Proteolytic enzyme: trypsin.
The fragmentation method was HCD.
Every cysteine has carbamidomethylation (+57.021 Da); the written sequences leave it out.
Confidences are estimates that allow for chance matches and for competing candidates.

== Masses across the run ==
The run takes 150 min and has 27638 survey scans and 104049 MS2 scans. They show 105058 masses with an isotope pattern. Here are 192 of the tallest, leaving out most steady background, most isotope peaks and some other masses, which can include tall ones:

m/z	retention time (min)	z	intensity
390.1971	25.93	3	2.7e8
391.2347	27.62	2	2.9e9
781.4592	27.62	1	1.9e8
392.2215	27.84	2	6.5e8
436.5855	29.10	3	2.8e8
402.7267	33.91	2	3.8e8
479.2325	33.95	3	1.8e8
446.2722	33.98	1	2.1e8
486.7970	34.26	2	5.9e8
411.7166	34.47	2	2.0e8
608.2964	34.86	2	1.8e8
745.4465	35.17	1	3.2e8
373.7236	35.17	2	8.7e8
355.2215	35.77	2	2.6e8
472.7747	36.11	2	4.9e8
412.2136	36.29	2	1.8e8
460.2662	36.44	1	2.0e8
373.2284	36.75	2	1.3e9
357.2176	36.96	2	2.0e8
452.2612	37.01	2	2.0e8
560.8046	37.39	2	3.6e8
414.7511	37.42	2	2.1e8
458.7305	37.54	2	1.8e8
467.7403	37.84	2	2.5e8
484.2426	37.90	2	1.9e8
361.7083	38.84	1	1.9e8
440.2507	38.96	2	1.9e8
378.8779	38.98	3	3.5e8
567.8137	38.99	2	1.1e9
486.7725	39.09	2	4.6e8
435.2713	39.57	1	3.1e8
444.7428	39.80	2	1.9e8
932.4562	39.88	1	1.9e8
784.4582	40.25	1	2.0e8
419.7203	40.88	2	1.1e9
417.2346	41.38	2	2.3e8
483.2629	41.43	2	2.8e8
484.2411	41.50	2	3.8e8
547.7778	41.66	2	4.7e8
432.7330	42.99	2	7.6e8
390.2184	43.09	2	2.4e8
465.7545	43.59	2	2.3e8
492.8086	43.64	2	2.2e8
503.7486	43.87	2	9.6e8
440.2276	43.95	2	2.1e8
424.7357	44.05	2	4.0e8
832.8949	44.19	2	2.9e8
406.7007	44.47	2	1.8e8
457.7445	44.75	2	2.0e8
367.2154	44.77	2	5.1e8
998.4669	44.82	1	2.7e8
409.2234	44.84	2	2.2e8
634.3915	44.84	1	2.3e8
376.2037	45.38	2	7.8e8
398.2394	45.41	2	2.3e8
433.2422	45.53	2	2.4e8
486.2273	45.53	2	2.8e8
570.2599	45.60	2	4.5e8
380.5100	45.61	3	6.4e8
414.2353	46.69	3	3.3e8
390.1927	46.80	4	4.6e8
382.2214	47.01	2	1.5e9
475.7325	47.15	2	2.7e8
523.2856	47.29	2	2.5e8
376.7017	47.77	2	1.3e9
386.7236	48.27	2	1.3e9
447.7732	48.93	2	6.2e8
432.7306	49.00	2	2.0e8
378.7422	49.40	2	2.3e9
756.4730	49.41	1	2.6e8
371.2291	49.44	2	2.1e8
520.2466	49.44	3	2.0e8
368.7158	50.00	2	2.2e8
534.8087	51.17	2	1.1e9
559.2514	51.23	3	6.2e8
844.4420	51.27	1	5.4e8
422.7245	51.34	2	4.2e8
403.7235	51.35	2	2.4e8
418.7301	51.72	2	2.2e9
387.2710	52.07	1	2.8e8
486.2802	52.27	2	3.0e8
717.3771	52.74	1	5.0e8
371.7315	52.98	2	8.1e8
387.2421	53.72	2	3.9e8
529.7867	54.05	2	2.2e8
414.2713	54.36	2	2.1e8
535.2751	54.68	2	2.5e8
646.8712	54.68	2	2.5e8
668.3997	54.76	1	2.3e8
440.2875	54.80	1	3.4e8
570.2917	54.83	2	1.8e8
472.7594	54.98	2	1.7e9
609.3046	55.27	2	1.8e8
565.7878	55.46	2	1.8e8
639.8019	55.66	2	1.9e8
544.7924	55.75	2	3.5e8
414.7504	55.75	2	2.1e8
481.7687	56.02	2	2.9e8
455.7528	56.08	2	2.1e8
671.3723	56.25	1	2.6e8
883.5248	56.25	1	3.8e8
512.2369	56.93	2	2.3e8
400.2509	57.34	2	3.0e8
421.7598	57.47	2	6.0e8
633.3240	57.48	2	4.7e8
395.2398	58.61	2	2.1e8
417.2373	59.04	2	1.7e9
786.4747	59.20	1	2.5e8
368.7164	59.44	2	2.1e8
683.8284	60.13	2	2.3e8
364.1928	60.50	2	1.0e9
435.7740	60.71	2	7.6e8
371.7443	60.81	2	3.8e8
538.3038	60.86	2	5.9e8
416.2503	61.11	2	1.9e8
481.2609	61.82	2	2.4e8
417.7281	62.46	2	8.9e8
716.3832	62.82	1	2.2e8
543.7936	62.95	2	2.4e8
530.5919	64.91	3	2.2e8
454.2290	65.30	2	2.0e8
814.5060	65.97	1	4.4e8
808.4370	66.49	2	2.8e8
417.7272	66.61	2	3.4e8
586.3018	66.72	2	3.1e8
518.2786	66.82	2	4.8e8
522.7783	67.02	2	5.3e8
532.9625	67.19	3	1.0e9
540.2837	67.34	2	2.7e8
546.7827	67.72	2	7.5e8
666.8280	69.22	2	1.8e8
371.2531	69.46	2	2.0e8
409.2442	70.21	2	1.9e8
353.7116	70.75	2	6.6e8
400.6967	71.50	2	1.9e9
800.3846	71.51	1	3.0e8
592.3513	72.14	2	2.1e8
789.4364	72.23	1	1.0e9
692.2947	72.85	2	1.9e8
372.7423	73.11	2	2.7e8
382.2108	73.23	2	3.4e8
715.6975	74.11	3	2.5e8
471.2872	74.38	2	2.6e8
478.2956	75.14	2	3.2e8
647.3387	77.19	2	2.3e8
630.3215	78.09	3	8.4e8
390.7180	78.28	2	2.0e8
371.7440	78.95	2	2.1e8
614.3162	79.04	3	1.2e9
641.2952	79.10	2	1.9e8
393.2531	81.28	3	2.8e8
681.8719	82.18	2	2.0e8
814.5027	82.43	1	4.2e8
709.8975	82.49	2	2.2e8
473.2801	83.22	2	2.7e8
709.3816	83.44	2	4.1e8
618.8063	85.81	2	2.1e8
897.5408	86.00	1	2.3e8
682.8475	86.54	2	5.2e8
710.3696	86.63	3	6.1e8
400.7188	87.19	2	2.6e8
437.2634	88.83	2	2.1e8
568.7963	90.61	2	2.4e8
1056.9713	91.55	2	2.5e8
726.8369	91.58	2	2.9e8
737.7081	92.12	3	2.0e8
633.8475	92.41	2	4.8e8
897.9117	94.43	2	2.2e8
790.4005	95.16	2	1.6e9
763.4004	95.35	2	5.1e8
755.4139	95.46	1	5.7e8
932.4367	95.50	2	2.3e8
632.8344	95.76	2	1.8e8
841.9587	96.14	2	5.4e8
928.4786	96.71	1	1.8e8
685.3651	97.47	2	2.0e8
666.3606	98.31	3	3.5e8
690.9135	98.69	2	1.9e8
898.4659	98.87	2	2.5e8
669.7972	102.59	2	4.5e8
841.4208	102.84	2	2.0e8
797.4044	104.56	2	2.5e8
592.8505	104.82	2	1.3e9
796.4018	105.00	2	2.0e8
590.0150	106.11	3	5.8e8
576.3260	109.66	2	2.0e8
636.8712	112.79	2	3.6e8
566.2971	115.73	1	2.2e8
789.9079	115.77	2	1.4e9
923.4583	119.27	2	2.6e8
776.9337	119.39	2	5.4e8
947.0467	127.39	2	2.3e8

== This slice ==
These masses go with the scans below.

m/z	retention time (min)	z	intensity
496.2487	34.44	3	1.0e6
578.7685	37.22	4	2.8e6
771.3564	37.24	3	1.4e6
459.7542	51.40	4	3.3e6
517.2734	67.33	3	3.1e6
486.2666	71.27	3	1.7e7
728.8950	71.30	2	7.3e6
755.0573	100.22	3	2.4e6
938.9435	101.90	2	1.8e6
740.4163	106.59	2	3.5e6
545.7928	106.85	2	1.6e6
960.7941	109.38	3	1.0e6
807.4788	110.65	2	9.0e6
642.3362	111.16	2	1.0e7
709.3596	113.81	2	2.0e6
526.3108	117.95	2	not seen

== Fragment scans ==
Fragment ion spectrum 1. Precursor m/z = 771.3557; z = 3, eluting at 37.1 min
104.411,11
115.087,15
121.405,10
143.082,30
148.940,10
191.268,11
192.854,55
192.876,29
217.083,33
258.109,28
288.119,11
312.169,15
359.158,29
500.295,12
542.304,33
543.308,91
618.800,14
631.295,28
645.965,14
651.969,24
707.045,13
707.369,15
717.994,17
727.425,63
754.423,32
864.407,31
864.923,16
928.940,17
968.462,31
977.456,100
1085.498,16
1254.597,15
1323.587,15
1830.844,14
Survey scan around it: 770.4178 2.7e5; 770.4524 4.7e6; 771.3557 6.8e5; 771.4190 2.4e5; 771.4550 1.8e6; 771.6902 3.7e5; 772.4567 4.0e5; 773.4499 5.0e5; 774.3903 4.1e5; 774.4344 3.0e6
Top hit: AADTPETSDAVHTEQKPEEEK
Estimated confidence: probable
Peak identities:
| m/z | ion |
|---|---|
| 115.09 | a2 |
| 143.08 | b2 |
| 258.11 | b3 |
| 288.12 | ADT internal |
| 359.16 | b4 |
| 618.80 | y10-H2O^2 |
| 631.30 | y5 |
| 864.41 | y15^2 |
| 977.46 | y17^2 |
| 1085.50 | y19^2 |
| 1254.60 | y10 |

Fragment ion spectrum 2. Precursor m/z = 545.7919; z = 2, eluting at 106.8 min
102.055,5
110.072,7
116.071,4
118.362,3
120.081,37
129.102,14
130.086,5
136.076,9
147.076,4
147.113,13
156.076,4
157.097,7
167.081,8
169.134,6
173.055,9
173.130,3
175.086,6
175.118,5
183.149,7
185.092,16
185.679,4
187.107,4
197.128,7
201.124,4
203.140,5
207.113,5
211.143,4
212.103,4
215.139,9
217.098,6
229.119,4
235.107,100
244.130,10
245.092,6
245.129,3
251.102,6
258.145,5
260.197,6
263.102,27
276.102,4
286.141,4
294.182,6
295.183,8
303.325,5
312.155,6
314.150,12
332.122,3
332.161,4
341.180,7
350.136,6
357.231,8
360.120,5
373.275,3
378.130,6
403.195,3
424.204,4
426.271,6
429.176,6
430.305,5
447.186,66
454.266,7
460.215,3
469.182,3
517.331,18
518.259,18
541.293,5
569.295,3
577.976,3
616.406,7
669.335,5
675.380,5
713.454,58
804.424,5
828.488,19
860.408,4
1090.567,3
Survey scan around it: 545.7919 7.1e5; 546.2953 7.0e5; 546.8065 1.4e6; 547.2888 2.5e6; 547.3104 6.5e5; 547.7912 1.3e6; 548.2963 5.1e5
Top hit: DFDPVSGILK
Estimated confidence: confident
Peak identities:
| m/z | ion |
|---|---|
| 120.08 | Imm-F |
| 129.10 | y1-H2O |
| 130.09 | y1-NH3 |
| 147.11 | y1 |
| 169.13 | PV-CO internal |
| 187.11 | VS internal |
| 197.13 | PV internal |
| 235.11 | a2 |
| 244.13 | VSG internal |
| 245.09 | b2-H2O |
| 258.15 | SGI internal |
| 260.20 | y2 |
| 263.10 | b2 |
| 312.16 | DPV internal |
| 341.18 | PVSG internal |
| 350.14 | a3 |
| 357.23 | y7^2 |
| 360.12 | b3-H2O |
| 373.28 | y3 |
| 378.13 | b3 |
| 430.31 | y4 |
| 454.27 | PVSGI internal |
| 517.33 | y5 |
| 616.41 | y6 |
| 713.45 | y7 |
| 828.49 | y8 |

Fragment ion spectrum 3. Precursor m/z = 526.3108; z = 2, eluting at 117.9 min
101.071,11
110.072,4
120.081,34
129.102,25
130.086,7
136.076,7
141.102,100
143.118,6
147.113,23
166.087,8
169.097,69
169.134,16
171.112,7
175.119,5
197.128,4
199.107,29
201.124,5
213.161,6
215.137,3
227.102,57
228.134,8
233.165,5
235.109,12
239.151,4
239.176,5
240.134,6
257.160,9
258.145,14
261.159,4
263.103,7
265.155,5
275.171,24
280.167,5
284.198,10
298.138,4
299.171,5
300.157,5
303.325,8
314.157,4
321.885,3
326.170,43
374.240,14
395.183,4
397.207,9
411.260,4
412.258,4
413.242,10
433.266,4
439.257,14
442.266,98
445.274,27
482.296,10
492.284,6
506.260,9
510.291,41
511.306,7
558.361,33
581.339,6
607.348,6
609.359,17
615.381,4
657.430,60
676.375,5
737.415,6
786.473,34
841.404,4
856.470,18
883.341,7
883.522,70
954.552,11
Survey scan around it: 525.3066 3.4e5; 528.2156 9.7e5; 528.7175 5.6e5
Top hit: PAPEVLAVQK
Estimated confidence: confident
Peak identities:
| m/z | ion |
|---|---|
| 101.07 | Imm-Q |
| 129.10 | y1-H2O |
| 130.09 | y1-NH3 |
| 141.10 | a2 |
| 143.12 | AV-CO internal |
| 147.11 | y1 |
| 169.10 | b2 |
| 171.11 | AV internal |
| 199.11 | PE-CO internal |
| 213.16 | VL internal |
| 227.10 | PE internal |
| 228.13 | VQ internal |
| 257.16 | y2-H2O |
| 258.15 | y2-NH3 |
| 275.17 | y2 |
| 284.20 | VLA internal |
| 298.14 | APE internal |
| 299.17 | AVQ internal |
| 326.17 | PEV internal |
| 374.24 | y3 |
| 397.21 | APEV internal |
| 412.26 | LAVQ internal |
| 413.24 | EVLA internal |
| 439.26 | PEVL internal |
| 442.27 | y8^2 |
| 445.27 | y4 |
| 510.29 | PEVLA internal |
| 558.36 | y5 |
| 607.35 | b6 |
| 609.36 | PEVLAV internal |
| 657.43 | y6 |
| 786.47 | y7 |
| 883.52 | y8 |

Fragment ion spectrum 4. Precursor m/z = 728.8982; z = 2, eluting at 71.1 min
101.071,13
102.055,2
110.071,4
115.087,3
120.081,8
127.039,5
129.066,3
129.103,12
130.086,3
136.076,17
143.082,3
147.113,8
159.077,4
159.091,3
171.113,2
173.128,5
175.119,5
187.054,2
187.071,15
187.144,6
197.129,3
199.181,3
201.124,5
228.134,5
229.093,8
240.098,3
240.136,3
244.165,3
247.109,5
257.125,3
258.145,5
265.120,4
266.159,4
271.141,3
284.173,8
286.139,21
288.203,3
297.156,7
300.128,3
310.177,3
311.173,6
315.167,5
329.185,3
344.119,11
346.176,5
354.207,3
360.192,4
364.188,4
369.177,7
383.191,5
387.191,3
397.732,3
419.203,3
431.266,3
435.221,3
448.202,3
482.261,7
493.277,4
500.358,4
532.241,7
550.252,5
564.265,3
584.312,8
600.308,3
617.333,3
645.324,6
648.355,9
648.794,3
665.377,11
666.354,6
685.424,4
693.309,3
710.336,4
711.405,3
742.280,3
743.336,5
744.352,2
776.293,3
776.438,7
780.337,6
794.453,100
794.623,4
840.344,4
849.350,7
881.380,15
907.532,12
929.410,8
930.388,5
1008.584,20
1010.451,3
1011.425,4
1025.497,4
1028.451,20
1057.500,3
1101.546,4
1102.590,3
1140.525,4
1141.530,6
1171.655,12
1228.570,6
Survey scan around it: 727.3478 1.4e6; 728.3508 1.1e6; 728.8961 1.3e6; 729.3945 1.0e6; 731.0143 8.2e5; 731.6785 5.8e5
Top hit: GEVYTIPLGGSVHK
Estimated confidence: confident
Peak identities:
| m/z | ion |
|---|---|
| 102.06 | Imm-E |
| 110.07 | Imm-H |
| 129.10 | y1-H2O |
| 130.09 | y1-NH3 |
| 136.08 | Imm-Y |
| 147.11 | y1 |
| 159.08 | a2 |
| 171.11 | LG internal |
| 187.07 | b2 |
| 228.13 | LGG internal |
| 247.11 | YT-H2O internal |
| 258.15 | a3 |
| 265.12 | YT internal |
| 266.16 | y2-H2O |
| 284.17 | y2 |
| 286.14 | b3 |
| 315.17 | LGGS internal |
| 346.18 | VYT-H2O internal |
| 364.19 | VYT internal |
| 397.73 | y8^2 |
| 532.24 | b5-H2O |
| 550.25 | b5 |
| 584.31 | y6 |
| 645.32 | b6-H2O |
| 776.44 | y8-H2O |
| 794.45 | y8 |
| 907.53 | y9 |
| 1008.58 | y10 |
| 1171.66 | y11 |

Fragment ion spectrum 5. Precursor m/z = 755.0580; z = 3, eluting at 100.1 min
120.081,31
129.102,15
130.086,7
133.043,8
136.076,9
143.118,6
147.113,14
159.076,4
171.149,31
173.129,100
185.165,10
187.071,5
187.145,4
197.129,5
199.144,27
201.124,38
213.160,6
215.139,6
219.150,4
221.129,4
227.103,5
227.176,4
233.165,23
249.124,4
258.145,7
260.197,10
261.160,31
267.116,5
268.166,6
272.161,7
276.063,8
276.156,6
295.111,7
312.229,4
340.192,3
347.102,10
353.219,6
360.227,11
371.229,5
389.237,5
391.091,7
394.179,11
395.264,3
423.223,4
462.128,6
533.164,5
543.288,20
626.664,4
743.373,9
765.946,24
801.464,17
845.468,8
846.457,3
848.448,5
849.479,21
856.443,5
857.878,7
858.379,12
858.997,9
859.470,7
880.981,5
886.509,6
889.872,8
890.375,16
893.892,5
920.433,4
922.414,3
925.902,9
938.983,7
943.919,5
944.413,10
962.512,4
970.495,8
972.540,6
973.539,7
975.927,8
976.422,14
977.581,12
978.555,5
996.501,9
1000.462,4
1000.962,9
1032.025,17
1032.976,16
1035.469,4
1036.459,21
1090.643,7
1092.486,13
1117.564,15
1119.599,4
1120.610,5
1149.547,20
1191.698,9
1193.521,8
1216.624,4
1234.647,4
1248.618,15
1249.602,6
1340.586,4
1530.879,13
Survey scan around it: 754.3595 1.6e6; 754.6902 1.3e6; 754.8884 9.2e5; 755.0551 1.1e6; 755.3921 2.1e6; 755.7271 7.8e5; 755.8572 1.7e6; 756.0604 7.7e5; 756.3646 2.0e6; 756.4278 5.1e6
Top hit: SIADCDAPELTIKPSYIELK
Estimated confidence: confident
Peak identities:
| m/z | ion |
|---|---|
| 129.10 | y1-H2O |
| 130.09 | y1-NH3 |
| 133.04 | Imm-C(cam) |
| 136.08 | Imm-Y |
| 147.11 | y1 |
| 173.13 | a2 |
| 201.12 | b2 |
| 260.20 | y2 |
| 272.16 | b3 |
| 347.10 | ADC internal |
| 371.23 | y3-H2O |
| 389.24 | y3 |
| 391.09 | DCD internal |
| 462.13 | ADCD internal |
| 765.95 | y13^2 |
| 801.46 | y14^2 |
| 849.48 | y7 |
| 938.98 | y16^2 |
| 977.58 | y8 |
| 996.50 | y17^2 |
| 1032.03 | y18^2 |
| 1090.64 | y9 |
| 1191.70 | y10 |
| 1530.88 | y13 |

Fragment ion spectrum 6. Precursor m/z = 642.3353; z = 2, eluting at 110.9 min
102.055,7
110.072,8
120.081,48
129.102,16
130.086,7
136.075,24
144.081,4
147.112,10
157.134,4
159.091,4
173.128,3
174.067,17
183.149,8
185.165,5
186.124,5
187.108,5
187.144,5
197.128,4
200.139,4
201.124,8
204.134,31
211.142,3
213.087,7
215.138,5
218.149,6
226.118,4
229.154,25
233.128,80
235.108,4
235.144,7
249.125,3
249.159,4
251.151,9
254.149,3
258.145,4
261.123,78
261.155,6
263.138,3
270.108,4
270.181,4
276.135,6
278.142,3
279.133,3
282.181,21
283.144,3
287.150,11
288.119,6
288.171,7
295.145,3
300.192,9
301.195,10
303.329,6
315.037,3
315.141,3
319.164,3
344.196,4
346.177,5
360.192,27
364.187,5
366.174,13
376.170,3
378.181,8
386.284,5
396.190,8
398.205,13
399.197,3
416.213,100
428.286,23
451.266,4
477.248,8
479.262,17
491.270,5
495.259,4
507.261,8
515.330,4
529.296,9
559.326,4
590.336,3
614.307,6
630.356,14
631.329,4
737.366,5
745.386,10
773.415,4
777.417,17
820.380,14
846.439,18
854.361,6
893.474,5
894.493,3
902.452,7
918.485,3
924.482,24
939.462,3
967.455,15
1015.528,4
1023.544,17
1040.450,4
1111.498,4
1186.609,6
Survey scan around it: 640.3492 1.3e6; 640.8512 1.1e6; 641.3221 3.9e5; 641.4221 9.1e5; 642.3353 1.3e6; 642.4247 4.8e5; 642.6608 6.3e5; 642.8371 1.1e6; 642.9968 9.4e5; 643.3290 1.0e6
Top hit: PYVFFTIPDGK
Estimated confidence: confident
Peak identities:
| m/z | ion |
|---|---|
| 120.08 | Imm-F |
| 129.10 | y1-H2O |
| 130.09 | y1-NH3 |
| 136.08 | Imm-Y |
| 147.11 | y1 |
| 183.15 | IP-CO internal |
| 186.12 | y2-H2O |
| 187.11 | y2-NH3 |
| 187.14 | TI-CO internal |
| 197.13 | TI-H2O internal |
| 204.13 | y2 |
| 211.14 | IP internal |
| 213.09 | PD internal |
| 215.14 | TI internal |
| 233.13 | a2 |
| 235.14 | YV-CO internal |
| 249.13 | FT internal |
| 261.12 | b2 |
| 263.14 | YV internal |
| 270.11 | PDG internal |
| 295.15 | FF internal |
| 319.16 | y3 |
| 360.19 | b3 |
| 378.18 | FFT-H2O internal |
| 396.19 | FFT internal |
| 398.21 | y4-H2O |
| 416.21 | y4 |
| 479.26 | a4 |
| 495.26 | VFFT internal |
| 507.26 | b4 |
| 529.30 | y5 |
| 737.37 | b6-H2O |
| 777.42 | y7 |
| 924.48 | y8 |
| 1023.54 | y9 |
| 1186.61 | y10 |

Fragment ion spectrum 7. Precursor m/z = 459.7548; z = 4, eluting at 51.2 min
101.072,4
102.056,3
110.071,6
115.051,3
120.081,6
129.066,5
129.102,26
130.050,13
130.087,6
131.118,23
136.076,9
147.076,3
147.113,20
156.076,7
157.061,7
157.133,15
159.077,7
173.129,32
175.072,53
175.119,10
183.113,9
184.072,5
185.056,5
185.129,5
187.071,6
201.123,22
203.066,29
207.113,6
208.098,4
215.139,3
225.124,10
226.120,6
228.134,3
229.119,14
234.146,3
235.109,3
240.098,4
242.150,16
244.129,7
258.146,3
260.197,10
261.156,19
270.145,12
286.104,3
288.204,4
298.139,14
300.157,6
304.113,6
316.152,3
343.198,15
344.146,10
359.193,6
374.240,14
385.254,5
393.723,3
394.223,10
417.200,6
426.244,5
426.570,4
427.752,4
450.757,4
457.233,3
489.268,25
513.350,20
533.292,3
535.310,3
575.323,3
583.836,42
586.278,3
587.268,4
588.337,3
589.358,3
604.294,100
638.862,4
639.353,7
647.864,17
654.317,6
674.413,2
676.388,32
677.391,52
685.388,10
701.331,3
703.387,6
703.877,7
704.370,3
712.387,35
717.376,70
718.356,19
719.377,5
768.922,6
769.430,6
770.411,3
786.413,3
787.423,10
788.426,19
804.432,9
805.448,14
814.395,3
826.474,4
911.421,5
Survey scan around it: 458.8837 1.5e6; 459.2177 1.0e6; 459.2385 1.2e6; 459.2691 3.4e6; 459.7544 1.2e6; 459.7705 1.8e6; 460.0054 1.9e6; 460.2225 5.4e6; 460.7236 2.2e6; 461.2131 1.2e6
Top hit: IDAIEQPSRPTDKPLR
Estimated confidence: confident
Peak identities:
| m/z | ion |
|---|---|
| 101.07 | Imm-Q |
| 102.06 | Imm-E |
| 175.12 | y1 |
| 201.12 | a2 |
| 229.12 | b2 |
| 288.20 | y2 |
| 300.16 | b3 |
| 385.25 | y3 |
| 513.35 | y4 |
| 535.31 | y9^2 |
| 575.32 | y10-NH3^2 |
| 583.84 | y10^2 |
| 638.86 | y11-H2O^2 |
| 639.35 | y11-NH3^2 |
| 647.86 | y11^2 |
| 654.32 | PSRPTD internal |
| 703.39 | y12-H2O^2 |
| 703.88 | y12-NH3^2 |
| 712.39 | y12^2 |
| 717.38 | b13-H2O^2 |
| 768.92 | y13^2 |
| 769.43 | y13^2 13C |
| 826.47 | y7 |

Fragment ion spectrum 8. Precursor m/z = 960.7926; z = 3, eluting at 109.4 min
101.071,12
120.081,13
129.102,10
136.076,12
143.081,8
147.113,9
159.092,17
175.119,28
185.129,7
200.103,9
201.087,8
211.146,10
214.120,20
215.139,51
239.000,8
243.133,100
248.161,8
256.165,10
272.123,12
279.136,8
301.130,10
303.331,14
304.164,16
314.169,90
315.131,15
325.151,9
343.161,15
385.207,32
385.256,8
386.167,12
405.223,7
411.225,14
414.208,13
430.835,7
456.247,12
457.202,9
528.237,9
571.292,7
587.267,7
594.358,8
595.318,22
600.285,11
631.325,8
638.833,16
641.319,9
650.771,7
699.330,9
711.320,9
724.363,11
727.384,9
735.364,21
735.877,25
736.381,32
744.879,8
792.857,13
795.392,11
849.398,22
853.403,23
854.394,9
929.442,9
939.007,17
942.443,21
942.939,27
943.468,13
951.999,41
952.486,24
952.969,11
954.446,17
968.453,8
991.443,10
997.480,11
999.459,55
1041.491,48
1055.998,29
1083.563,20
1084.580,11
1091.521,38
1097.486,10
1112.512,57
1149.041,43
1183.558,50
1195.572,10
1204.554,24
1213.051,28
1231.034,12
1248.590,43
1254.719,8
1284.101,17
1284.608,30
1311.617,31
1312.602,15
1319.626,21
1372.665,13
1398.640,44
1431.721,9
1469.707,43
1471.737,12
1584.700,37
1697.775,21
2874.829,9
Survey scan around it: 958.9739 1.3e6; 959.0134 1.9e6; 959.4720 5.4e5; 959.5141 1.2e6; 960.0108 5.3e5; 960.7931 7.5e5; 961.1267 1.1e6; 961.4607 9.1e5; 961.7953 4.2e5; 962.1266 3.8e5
Top hit: LEAAAQDAINWLDASQAASTEEYKER
Estimated confidence: confident
Peak identities:
| m/z | ion |
|---|---|
| 101.07 | Imm-Q |
| 136.08 | Imm-Y |
| 143.08 | AA internal |
| 159.09 | Imm-W |
| 175.12 | y1 |
| 185.13 | AI internal |
| 200.10 | AQ internal |
| 201.09 | EA internal |
| 214.12 | AAA internal |
| 215.14 | a2 |
| 243.13 | b2 |
| 272.12 | EAA internal |
| 301.13 | NW internal |
| 304.16 | y2 |
| 314.17 | b3 |
| 315.13 | AQD internal |
| 343.16 | EAAA internal |
| 385.21 | b4 |
| 386.17 | AAQD internal |
| 456.25 | b5 |
| 595.32 | y4 |
| 699.33 | b7 |
| 724.36 | y5 |
| 792.86 | y14^2 |
| 849.40 | y15^2 |
| 853.40 | y6 |
| 942.44 | y16^2 |
| 942.94 | y16^2 13C |
| 954.45 | y7 |
| 997.48 | b10 |
| 999.46 | y17^2 |
| 1041.49 | y8 |
| 1056.00 | y18^2 |
| 1091.52 | y19^2 |
| 1112.51 | y9 |
| 1149.04 | y20^2 |
| 1183.56 | b11 |
| 1204.55 | y21-NH3^2 |
| 1213.05 | y21^2 |
| 1248.59 | y22^2 |
| 1284.10 | y23^2 |
| 1284.61 | y23^2 13C |
| 1311.62 | y11 |
| 1319.63 | y24^2 |
| 1398.64 | y12 |
| 1469.71 | y13 |
| 1584.70 | y14 |
| 1697.78 | y15 |

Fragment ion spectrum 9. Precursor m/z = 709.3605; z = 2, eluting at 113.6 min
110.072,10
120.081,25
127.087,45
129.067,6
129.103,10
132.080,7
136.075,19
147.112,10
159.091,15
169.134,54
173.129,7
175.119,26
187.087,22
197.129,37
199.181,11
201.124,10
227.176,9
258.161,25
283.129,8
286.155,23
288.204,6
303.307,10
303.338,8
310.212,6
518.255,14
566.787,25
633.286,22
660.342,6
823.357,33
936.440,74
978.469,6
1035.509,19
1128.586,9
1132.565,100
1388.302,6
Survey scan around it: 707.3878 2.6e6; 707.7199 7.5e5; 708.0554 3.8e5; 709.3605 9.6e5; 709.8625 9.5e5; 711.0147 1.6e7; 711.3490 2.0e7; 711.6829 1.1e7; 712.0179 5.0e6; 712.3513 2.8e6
Top hit: VWPVLW[Trp->Kynurenin]DEVDR
Estimated confidence: probable
Peak identities:
| m/z | ion |
|---|---|
| 159.09 | Imm-W |
| 169.13 | PV-CO internal |
| 175.12 | y1 |
| 197.13 | PV internal |
| 258.16 | a2 |
| 286.16 | b2 |
| 310.21 | PVL internal |
| 518.26 | y4 |
| 566.79 | y9^2 |
| 633.29 | y5 |
| 823.36 | y6 |
| 936.44 | y7 |
| 1035.51 | y8 |
| 1128.59 | b9 |
| 1132.57 | y9 |

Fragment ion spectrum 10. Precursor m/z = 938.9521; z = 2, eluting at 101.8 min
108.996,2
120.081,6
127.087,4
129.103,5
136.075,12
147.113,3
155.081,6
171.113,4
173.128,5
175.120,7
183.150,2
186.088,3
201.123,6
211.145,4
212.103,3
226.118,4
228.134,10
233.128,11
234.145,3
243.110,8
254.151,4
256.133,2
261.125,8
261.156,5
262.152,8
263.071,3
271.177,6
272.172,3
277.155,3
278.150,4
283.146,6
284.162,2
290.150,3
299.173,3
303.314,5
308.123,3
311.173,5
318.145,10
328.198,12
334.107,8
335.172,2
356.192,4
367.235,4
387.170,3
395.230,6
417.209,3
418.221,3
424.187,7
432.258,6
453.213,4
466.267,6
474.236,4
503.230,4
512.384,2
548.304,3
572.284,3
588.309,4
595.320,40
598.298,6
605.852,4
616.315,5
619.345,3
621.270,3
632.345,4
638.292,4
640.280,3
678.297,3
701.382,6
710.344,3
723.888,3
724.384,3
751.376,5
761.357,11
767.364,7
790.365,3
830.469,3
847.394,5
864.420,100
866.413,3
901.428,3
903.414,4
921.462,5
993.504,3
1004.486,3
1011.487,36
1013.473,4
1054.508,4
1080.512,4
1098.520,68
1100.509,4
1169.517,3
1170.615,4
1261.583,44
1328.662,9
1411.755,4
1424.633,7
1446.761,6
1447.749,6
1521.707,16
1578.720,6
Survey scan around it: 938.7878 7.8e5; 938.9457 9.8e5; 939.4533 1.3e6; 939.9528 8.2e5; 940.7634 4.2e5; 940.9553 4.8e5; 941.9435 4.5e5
Top hit: LGGAGPYYSFPGDYGISR
Estimated confidence: confident
Peak identities:
| m/z | ion |
|---|---|
| 120.08 | Imm-F |
| 127.09 | GP-CO internal |
| 136.08 | Imm-Y |
| 155.08 | GP internal |
| 171.11 | b2 |
| 173.13 | IS-CO internal |
| 175.12 | y1 |
| 186.09 | GGA internal |
| 201.12 | IS internal |
| 226.12 | AGP internal |
| 228.13 | b3 |
| 233.13 | PY-CO internal |
| 243.11 | GGAG internal |
| 261.13 | PY internal |
| 262.15 | y2 |
| 271.18 | a4 |
| 299.17 | b4 |
| 318.15 | GPY internal |
| 328.20 | a5 |
| 356.19 | b5 |
| 424.19 | PYY internal |
| 432.26 | y4 |
| 588.31 | a7 |
| 595.32 | y5 |
| 598.30 | b7-H2O |
| 616.32 | b7 |
| 710.34 | y6 |
| 761.36 | y13^2 |
| 767.36 | y7 |
| 847.39 | y8-NH3 |
| 864.42 | y8 |
| 866.41 | b9 |
| 1011.49 | y9 |
| 1013.47 | b10 |
| 1080.51 | y10-H2O |
| 1098.52 | y10 |
| 1261.58 | y11 |
| 1424.63 | y12 |
| 1521.71 | y13 |
| 1578.72 | y14 |

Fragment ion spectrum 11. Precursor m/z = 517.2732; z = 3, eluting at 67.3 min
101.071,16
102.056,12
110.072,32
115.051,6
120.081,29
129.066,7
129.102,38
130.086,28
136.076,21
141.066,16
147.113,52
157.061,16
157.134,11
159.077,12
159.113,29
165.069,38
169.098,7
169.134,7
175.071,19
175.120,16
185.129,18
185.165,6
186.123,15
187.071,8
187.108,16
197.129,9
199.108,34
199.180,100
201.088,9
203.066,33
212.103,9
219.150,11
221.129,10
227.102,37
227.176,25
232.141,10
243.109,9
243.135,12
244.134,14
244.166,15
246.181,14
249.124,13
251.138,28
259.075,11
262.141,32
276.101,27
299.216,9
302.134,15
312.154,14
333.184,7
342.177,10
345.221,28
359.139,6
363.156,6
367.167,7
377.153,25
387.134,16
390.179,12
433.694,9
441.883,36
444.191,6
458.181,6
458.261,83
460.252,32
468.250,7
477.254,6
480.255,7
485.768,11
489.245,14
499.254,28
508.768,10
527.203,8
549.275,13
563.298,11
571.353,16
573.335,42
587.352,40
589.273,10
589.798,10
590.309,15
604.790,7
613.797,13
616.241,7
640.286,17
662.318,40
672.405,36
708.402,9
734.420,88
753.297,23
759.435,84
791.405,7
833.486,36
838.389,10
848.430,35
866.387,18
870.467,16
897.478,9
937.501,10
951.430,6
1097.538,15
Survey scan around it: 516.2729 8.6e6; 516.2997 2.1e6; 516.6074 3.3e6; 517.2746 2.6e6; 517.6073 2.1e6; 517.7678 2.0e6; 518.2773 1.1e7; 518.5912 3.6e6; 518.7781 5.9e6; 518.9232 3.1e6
Top hit: ILPECASAHLPVDK
Estimated confidence: confident
Peak identities:
| m/z | ion |
|---|---|
| 102.06 | Imm-E |
| 110.07 | Imm-H |
| 129.10 | y1-H2O |
| 130.09 | y1-NH3 |
| 147.11 | y1 |
| 199.18 | a2 |
| 227.18 | b2 |
| 244.13 | y2-H2O |
| 262.14 | y2 |
| 312.15 | PVD internal |
| 387.13 | PEC internal |
| 441.88 | y12^3 |
| 458.26 | y4 |
| 460.25 | y9-H2O^2 |
| 549.28 | y10^2 |
| 571.35 | y5 |
| 604.79 | y11-H2O^2 |
| 613.80 | y11^2 |
| 616.24 | PECASA internal |
| 662.32 | y12^2 |
| 708.40 | y6 |
| 937.50 | y9 |
| 1097.54 | y10 |

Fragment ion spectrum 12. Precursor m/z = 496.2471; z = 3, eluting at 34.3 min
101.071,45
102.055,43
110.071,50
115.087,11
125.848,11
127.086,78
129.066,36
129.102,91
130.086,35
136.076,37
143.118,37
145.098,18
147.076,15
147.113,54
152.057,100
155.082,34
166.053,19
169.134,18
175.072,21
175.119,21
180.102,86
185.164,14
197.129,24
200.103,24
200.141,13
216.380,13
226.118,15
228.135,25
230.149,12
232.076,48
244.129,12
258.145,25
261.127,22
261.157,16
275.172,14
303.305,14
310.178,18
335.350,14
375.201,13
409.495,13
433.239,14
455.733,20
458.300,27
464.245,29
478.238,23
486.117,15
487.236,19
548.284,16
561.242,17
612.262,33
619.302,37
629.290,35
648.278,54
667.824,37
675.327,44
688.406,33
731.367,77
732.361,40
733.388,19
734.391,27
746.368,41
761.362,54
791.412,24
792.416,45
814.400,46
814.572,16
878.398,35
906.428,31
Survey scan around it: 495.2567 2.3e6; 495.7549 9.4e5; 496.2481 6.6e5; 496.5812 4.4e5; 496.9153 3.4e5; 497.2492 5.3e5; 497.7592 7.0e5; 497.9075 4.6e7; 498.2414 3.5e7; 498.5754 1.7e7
Top hit: none found

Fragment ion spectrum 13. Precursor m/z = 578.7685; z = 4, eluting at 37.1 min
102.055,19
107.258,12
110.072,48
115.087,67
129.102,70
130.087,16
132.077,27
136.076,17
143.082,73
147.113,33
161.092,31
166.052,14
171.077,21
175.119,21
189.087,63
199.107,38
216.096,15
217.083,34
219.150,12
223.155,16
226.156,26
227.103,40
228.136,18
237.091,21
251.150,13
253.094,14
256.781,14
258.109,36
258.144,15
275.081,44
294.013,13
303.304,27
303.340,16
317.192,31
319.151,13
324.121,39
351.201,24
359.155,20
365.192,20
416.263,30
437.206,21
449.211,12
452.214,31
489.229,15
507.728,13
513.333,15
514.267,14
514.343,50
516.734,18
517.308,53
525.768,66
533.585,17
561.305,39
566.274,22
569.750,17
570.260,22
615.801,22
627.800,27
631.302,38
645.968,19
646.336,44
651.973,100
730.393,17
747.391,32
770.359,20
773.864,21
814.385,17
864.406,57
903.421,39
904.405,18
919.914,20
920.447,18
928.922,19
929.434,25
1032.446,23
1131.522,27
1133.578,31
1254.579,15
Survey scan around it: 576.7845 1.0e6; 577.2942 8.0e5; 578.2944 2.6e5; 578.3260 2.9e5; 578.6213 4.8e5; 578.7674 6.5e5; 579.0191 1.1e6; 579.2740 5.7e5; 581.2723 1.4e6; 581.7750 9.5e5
The same neutral mass as scan 1, in a different charge state and at about the same time. Recurring here: that scan's b2, b3, b4, y5, y10 and y15^2.
Top hit: AADTPETSDAVHTEQKPEEEK
Estimated confidence: probable
Peak identities:
| m/z | ion |
|---|---|
| 102.06 | Imm-E |
| 110.07 | Imm-H |
| 115.09 | a2 |
| 129.10 | y1-H2O |
| 130.09 | y1-NH3 |
| 143.08 | b2 |
| 147.11 | y1 |
| 258.11 | b3 |
| 258.14 | y2-H2O |
| 359.16 | b4 |
| 627.80 | y10^2 |
| 631.30 | y5 |
| 651.97 | y17^3 |
| 770.36 | y13^2 |
| 864.41 | y15^2 |
| 919.91 | y16-H2O^2 |
| 928.92 | y16^2 |
| 1254.58 | y10 |

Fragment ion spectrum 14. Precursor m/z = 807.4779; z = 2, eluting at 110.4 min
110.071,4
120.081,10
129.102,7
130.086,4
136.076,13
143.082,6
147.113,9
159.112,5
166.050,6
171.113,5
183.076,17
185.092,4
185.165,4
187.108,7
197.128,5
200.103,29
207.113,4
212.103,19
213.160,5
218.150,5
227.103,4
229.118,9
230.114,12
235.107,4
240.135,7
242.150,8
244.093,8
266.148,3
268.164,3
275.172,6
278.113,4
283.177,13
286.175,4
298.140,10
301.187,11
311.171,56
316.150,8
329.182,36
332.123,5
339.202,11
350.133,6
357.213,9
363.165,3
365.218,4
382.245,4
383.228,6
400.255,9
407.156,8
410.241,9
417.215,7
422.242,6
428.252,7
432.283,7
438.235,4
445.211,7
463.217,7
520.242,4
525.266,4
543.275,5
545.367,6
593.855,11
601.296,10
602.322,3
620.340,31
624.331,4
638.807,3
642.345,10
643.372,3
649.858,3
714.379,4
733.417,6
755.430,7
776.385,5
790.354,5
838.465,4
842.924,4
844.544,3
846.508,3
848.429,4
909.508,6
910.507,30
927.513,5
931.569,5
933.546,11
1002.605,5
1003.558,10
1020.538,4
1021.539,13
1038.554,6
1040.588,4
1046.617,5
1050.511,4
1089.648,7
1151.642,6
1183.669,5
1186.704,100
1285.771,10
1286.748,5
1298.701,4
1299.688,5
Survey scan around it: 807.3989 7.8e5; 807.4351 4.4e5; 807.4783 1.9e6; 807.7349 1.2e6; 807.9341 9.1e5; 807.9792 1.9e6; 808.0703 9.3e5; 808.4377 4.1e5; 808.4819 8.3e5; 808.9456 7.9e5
Top hit: KDLANTAIELLTLAK
Estimated confidence: confident
Peak identities:
| m/z | ion |
|---|---|
| 129.10 | y1-H2O |
| 130.09 | y1-NH3 |
| 147.11 | y1 |
| 218.15 | y2 |
| 227.10 | b2-NH3 |
| 268.16 | TAI-H2O internal |
| 286.18 | TAI internal |
| 339.20 | b3-H2O |
| 357.21 | b3 |
| 400.26 | a4 |
| 410.24 | b4-H2O |
| 428.25 | b4 |
| 432.28 | y4 |
| 525.27 | b5-NH3 |
| 545.37 | y5 |
| 593.86 | y11^2 |
| 714.38 | b7 |
| 1186.70 | y11 |

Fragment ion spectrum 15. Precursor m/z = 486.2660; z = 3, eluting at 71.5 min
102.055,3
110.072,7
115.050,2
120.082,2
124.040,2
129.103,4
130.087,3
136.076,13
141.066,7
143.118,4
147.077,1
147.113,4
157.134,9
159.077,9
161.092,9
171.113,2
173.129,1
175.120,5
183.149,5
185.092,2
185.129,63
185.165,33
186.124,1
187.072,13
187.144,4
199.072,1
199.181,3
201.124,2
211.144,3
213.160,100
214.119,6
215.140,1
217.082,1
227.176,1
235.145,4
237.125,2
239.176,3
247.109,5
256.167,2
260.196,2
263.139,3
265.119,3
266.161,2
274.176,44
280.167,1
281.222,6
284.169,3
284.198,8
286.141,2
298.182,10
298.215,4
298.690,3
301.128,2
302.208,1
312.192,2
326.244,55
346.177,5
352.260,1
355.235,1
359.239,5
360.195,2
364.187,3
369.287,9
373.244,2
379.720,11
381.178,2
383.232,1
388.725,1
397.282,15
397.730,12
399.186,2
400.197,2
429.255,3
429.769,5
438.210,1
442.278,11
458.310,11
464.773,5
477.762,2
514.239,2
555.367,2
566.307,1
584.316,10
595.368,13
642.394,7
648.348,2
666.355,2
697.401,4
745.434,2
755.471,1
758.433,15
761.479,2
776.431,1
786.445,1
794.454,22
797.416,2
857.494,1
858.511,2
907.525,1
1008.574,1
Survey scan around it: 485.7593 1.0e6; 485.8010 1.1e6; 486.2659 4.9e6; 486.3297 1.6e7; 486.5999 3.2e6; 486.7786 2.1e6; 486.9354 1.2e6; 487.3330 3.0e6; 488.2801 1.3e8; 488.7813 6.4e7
Same neutral mass as scan 4, at another charge and at about the same time. Recurring here: scan 4's b2, b3, y1, y2, y6, y8 and y8^2.
Top hit: GEVYTIPLGGSVHK
Estimated confidence: confident
Peak identities:
| m/z | ion |
|---|---|
| 102.06 | Imm-E |
| 110.07 | Imm-H |
| 129.10 | y1-H2O |
| 130.09 | y1-NH3 |
| 136.08 | Imm-Y |
| 147.11 | y1 |
| 159.08 | a2 |
| 187.07 | b2 |
| 266.16 | y2-H2O |
| 284.17 | y2 |
| 286.14 | b3 |
| 388.73 | y8-H2O^2 |
| 397.73 | y8^2 |
| 566.31 | y6-H2O |
| 584.32 | y6 |
| 697.40 | y7 |
| 794.45 | y8 |

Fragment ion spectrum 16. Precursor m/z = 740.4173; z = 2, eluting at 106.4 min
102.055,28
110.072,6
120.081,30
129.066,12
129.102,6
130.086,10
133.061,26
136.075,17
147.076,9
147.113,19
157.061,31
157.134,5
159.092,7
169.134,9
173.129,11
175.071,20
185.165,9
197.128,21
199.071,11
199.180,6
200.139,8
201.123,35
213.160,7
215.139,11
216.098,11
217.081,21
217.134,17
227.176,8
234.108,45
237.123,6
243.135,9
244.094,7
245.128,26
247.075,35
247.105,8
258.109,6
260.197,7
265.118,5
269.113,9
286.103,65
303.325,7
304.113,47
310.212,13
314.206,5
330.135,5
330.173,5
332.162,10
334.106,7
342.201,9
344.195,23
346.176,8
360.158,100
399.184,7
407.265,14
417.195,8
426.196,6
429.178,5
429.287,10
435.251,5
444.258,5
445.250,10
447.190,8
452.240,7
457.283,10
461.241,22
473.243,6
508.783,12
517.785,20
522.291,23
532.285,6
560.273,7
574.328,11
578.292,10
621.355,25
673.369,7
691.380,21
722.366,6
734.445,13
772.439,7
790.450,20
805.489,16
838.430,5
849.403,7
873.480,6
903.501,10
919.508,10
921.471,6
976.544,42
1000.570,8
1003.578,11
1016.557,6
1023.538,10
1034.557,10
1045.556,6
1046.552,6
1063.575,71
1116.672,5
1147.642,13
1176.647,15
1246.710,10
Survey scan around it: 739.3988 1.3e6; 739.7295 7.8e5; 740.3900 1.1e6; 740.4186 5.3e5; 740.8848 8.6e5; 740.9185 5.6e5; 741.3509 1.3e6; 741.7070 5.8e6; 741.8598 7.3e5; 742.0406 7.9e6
Top hit: FPVIPEHTLLVTN
Estimated confidence: confident
Peak identities:
| m/z | ion |
|---|---|
| 102.06 | Imm-E |
| 110.07 | Imm-H |
| 120.08 | Imm-F |
| 133.06 | y1 |
| 216.10 | y2-H2O |
| 217.08 | y2-NH3 |
| 217.13 | a2 |
| 234.11 | y2 |
| 245.13 | b2 |
| 310.21 | PVI internal |
| 314.21 | LVT internal |
| 344.20 | b3 |
| 407.27 | PVIP internal |
| 452.24 | b8-H2O^2 |
| 457.28 | b4 |
| 461.24 | b8^2 |
| 508.78 | b9-H2O^2 |
| 517.79 | b9^2 |
| 574.33 | b10^2 |
| 578.29 | PEHTL internal |
| 921.47 | b8 |
| 1016.56 | b9-H2O |
| 1023.54 | y9 |
| 1034.56 | b9 |
| 1147.64 | b10 |
| 1246.71 | b11 |

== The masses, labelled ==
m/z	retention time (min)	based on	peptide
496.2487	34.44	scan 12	unassigned
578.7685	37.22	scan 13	AADTPETSDAVHTEQKPEEEK
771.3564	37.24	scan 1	AADTPETSDAVHTEQKPEEEK
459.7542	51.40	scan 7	IDAIEQPSRPTDKPLR
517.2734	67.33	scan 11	ILPECASAHLPVDK
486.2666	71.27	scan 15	GEVYTIPLGGSVHK
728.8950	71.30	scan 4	GEVYTIPLGGSVHK
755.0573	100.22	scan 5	SIADCDAPELTIKPSYIELK
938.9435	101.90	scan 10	LGGAGPYYSFPGDYGISR
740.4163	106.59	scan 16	FPVIPEHTLLVTN
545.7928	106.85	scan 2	DFDPVSGILK
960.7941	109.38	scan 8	LEAAAQDAINWLDASQAASTEEYKER
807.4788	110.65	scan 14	KDLANTAIELLTLAK
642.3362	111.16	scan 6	PYVFFTIPDGK
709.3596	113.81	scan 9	VWPVLW[Trp->Kynurenin]DEVDR
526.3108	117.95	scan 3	PAPEVLAVQK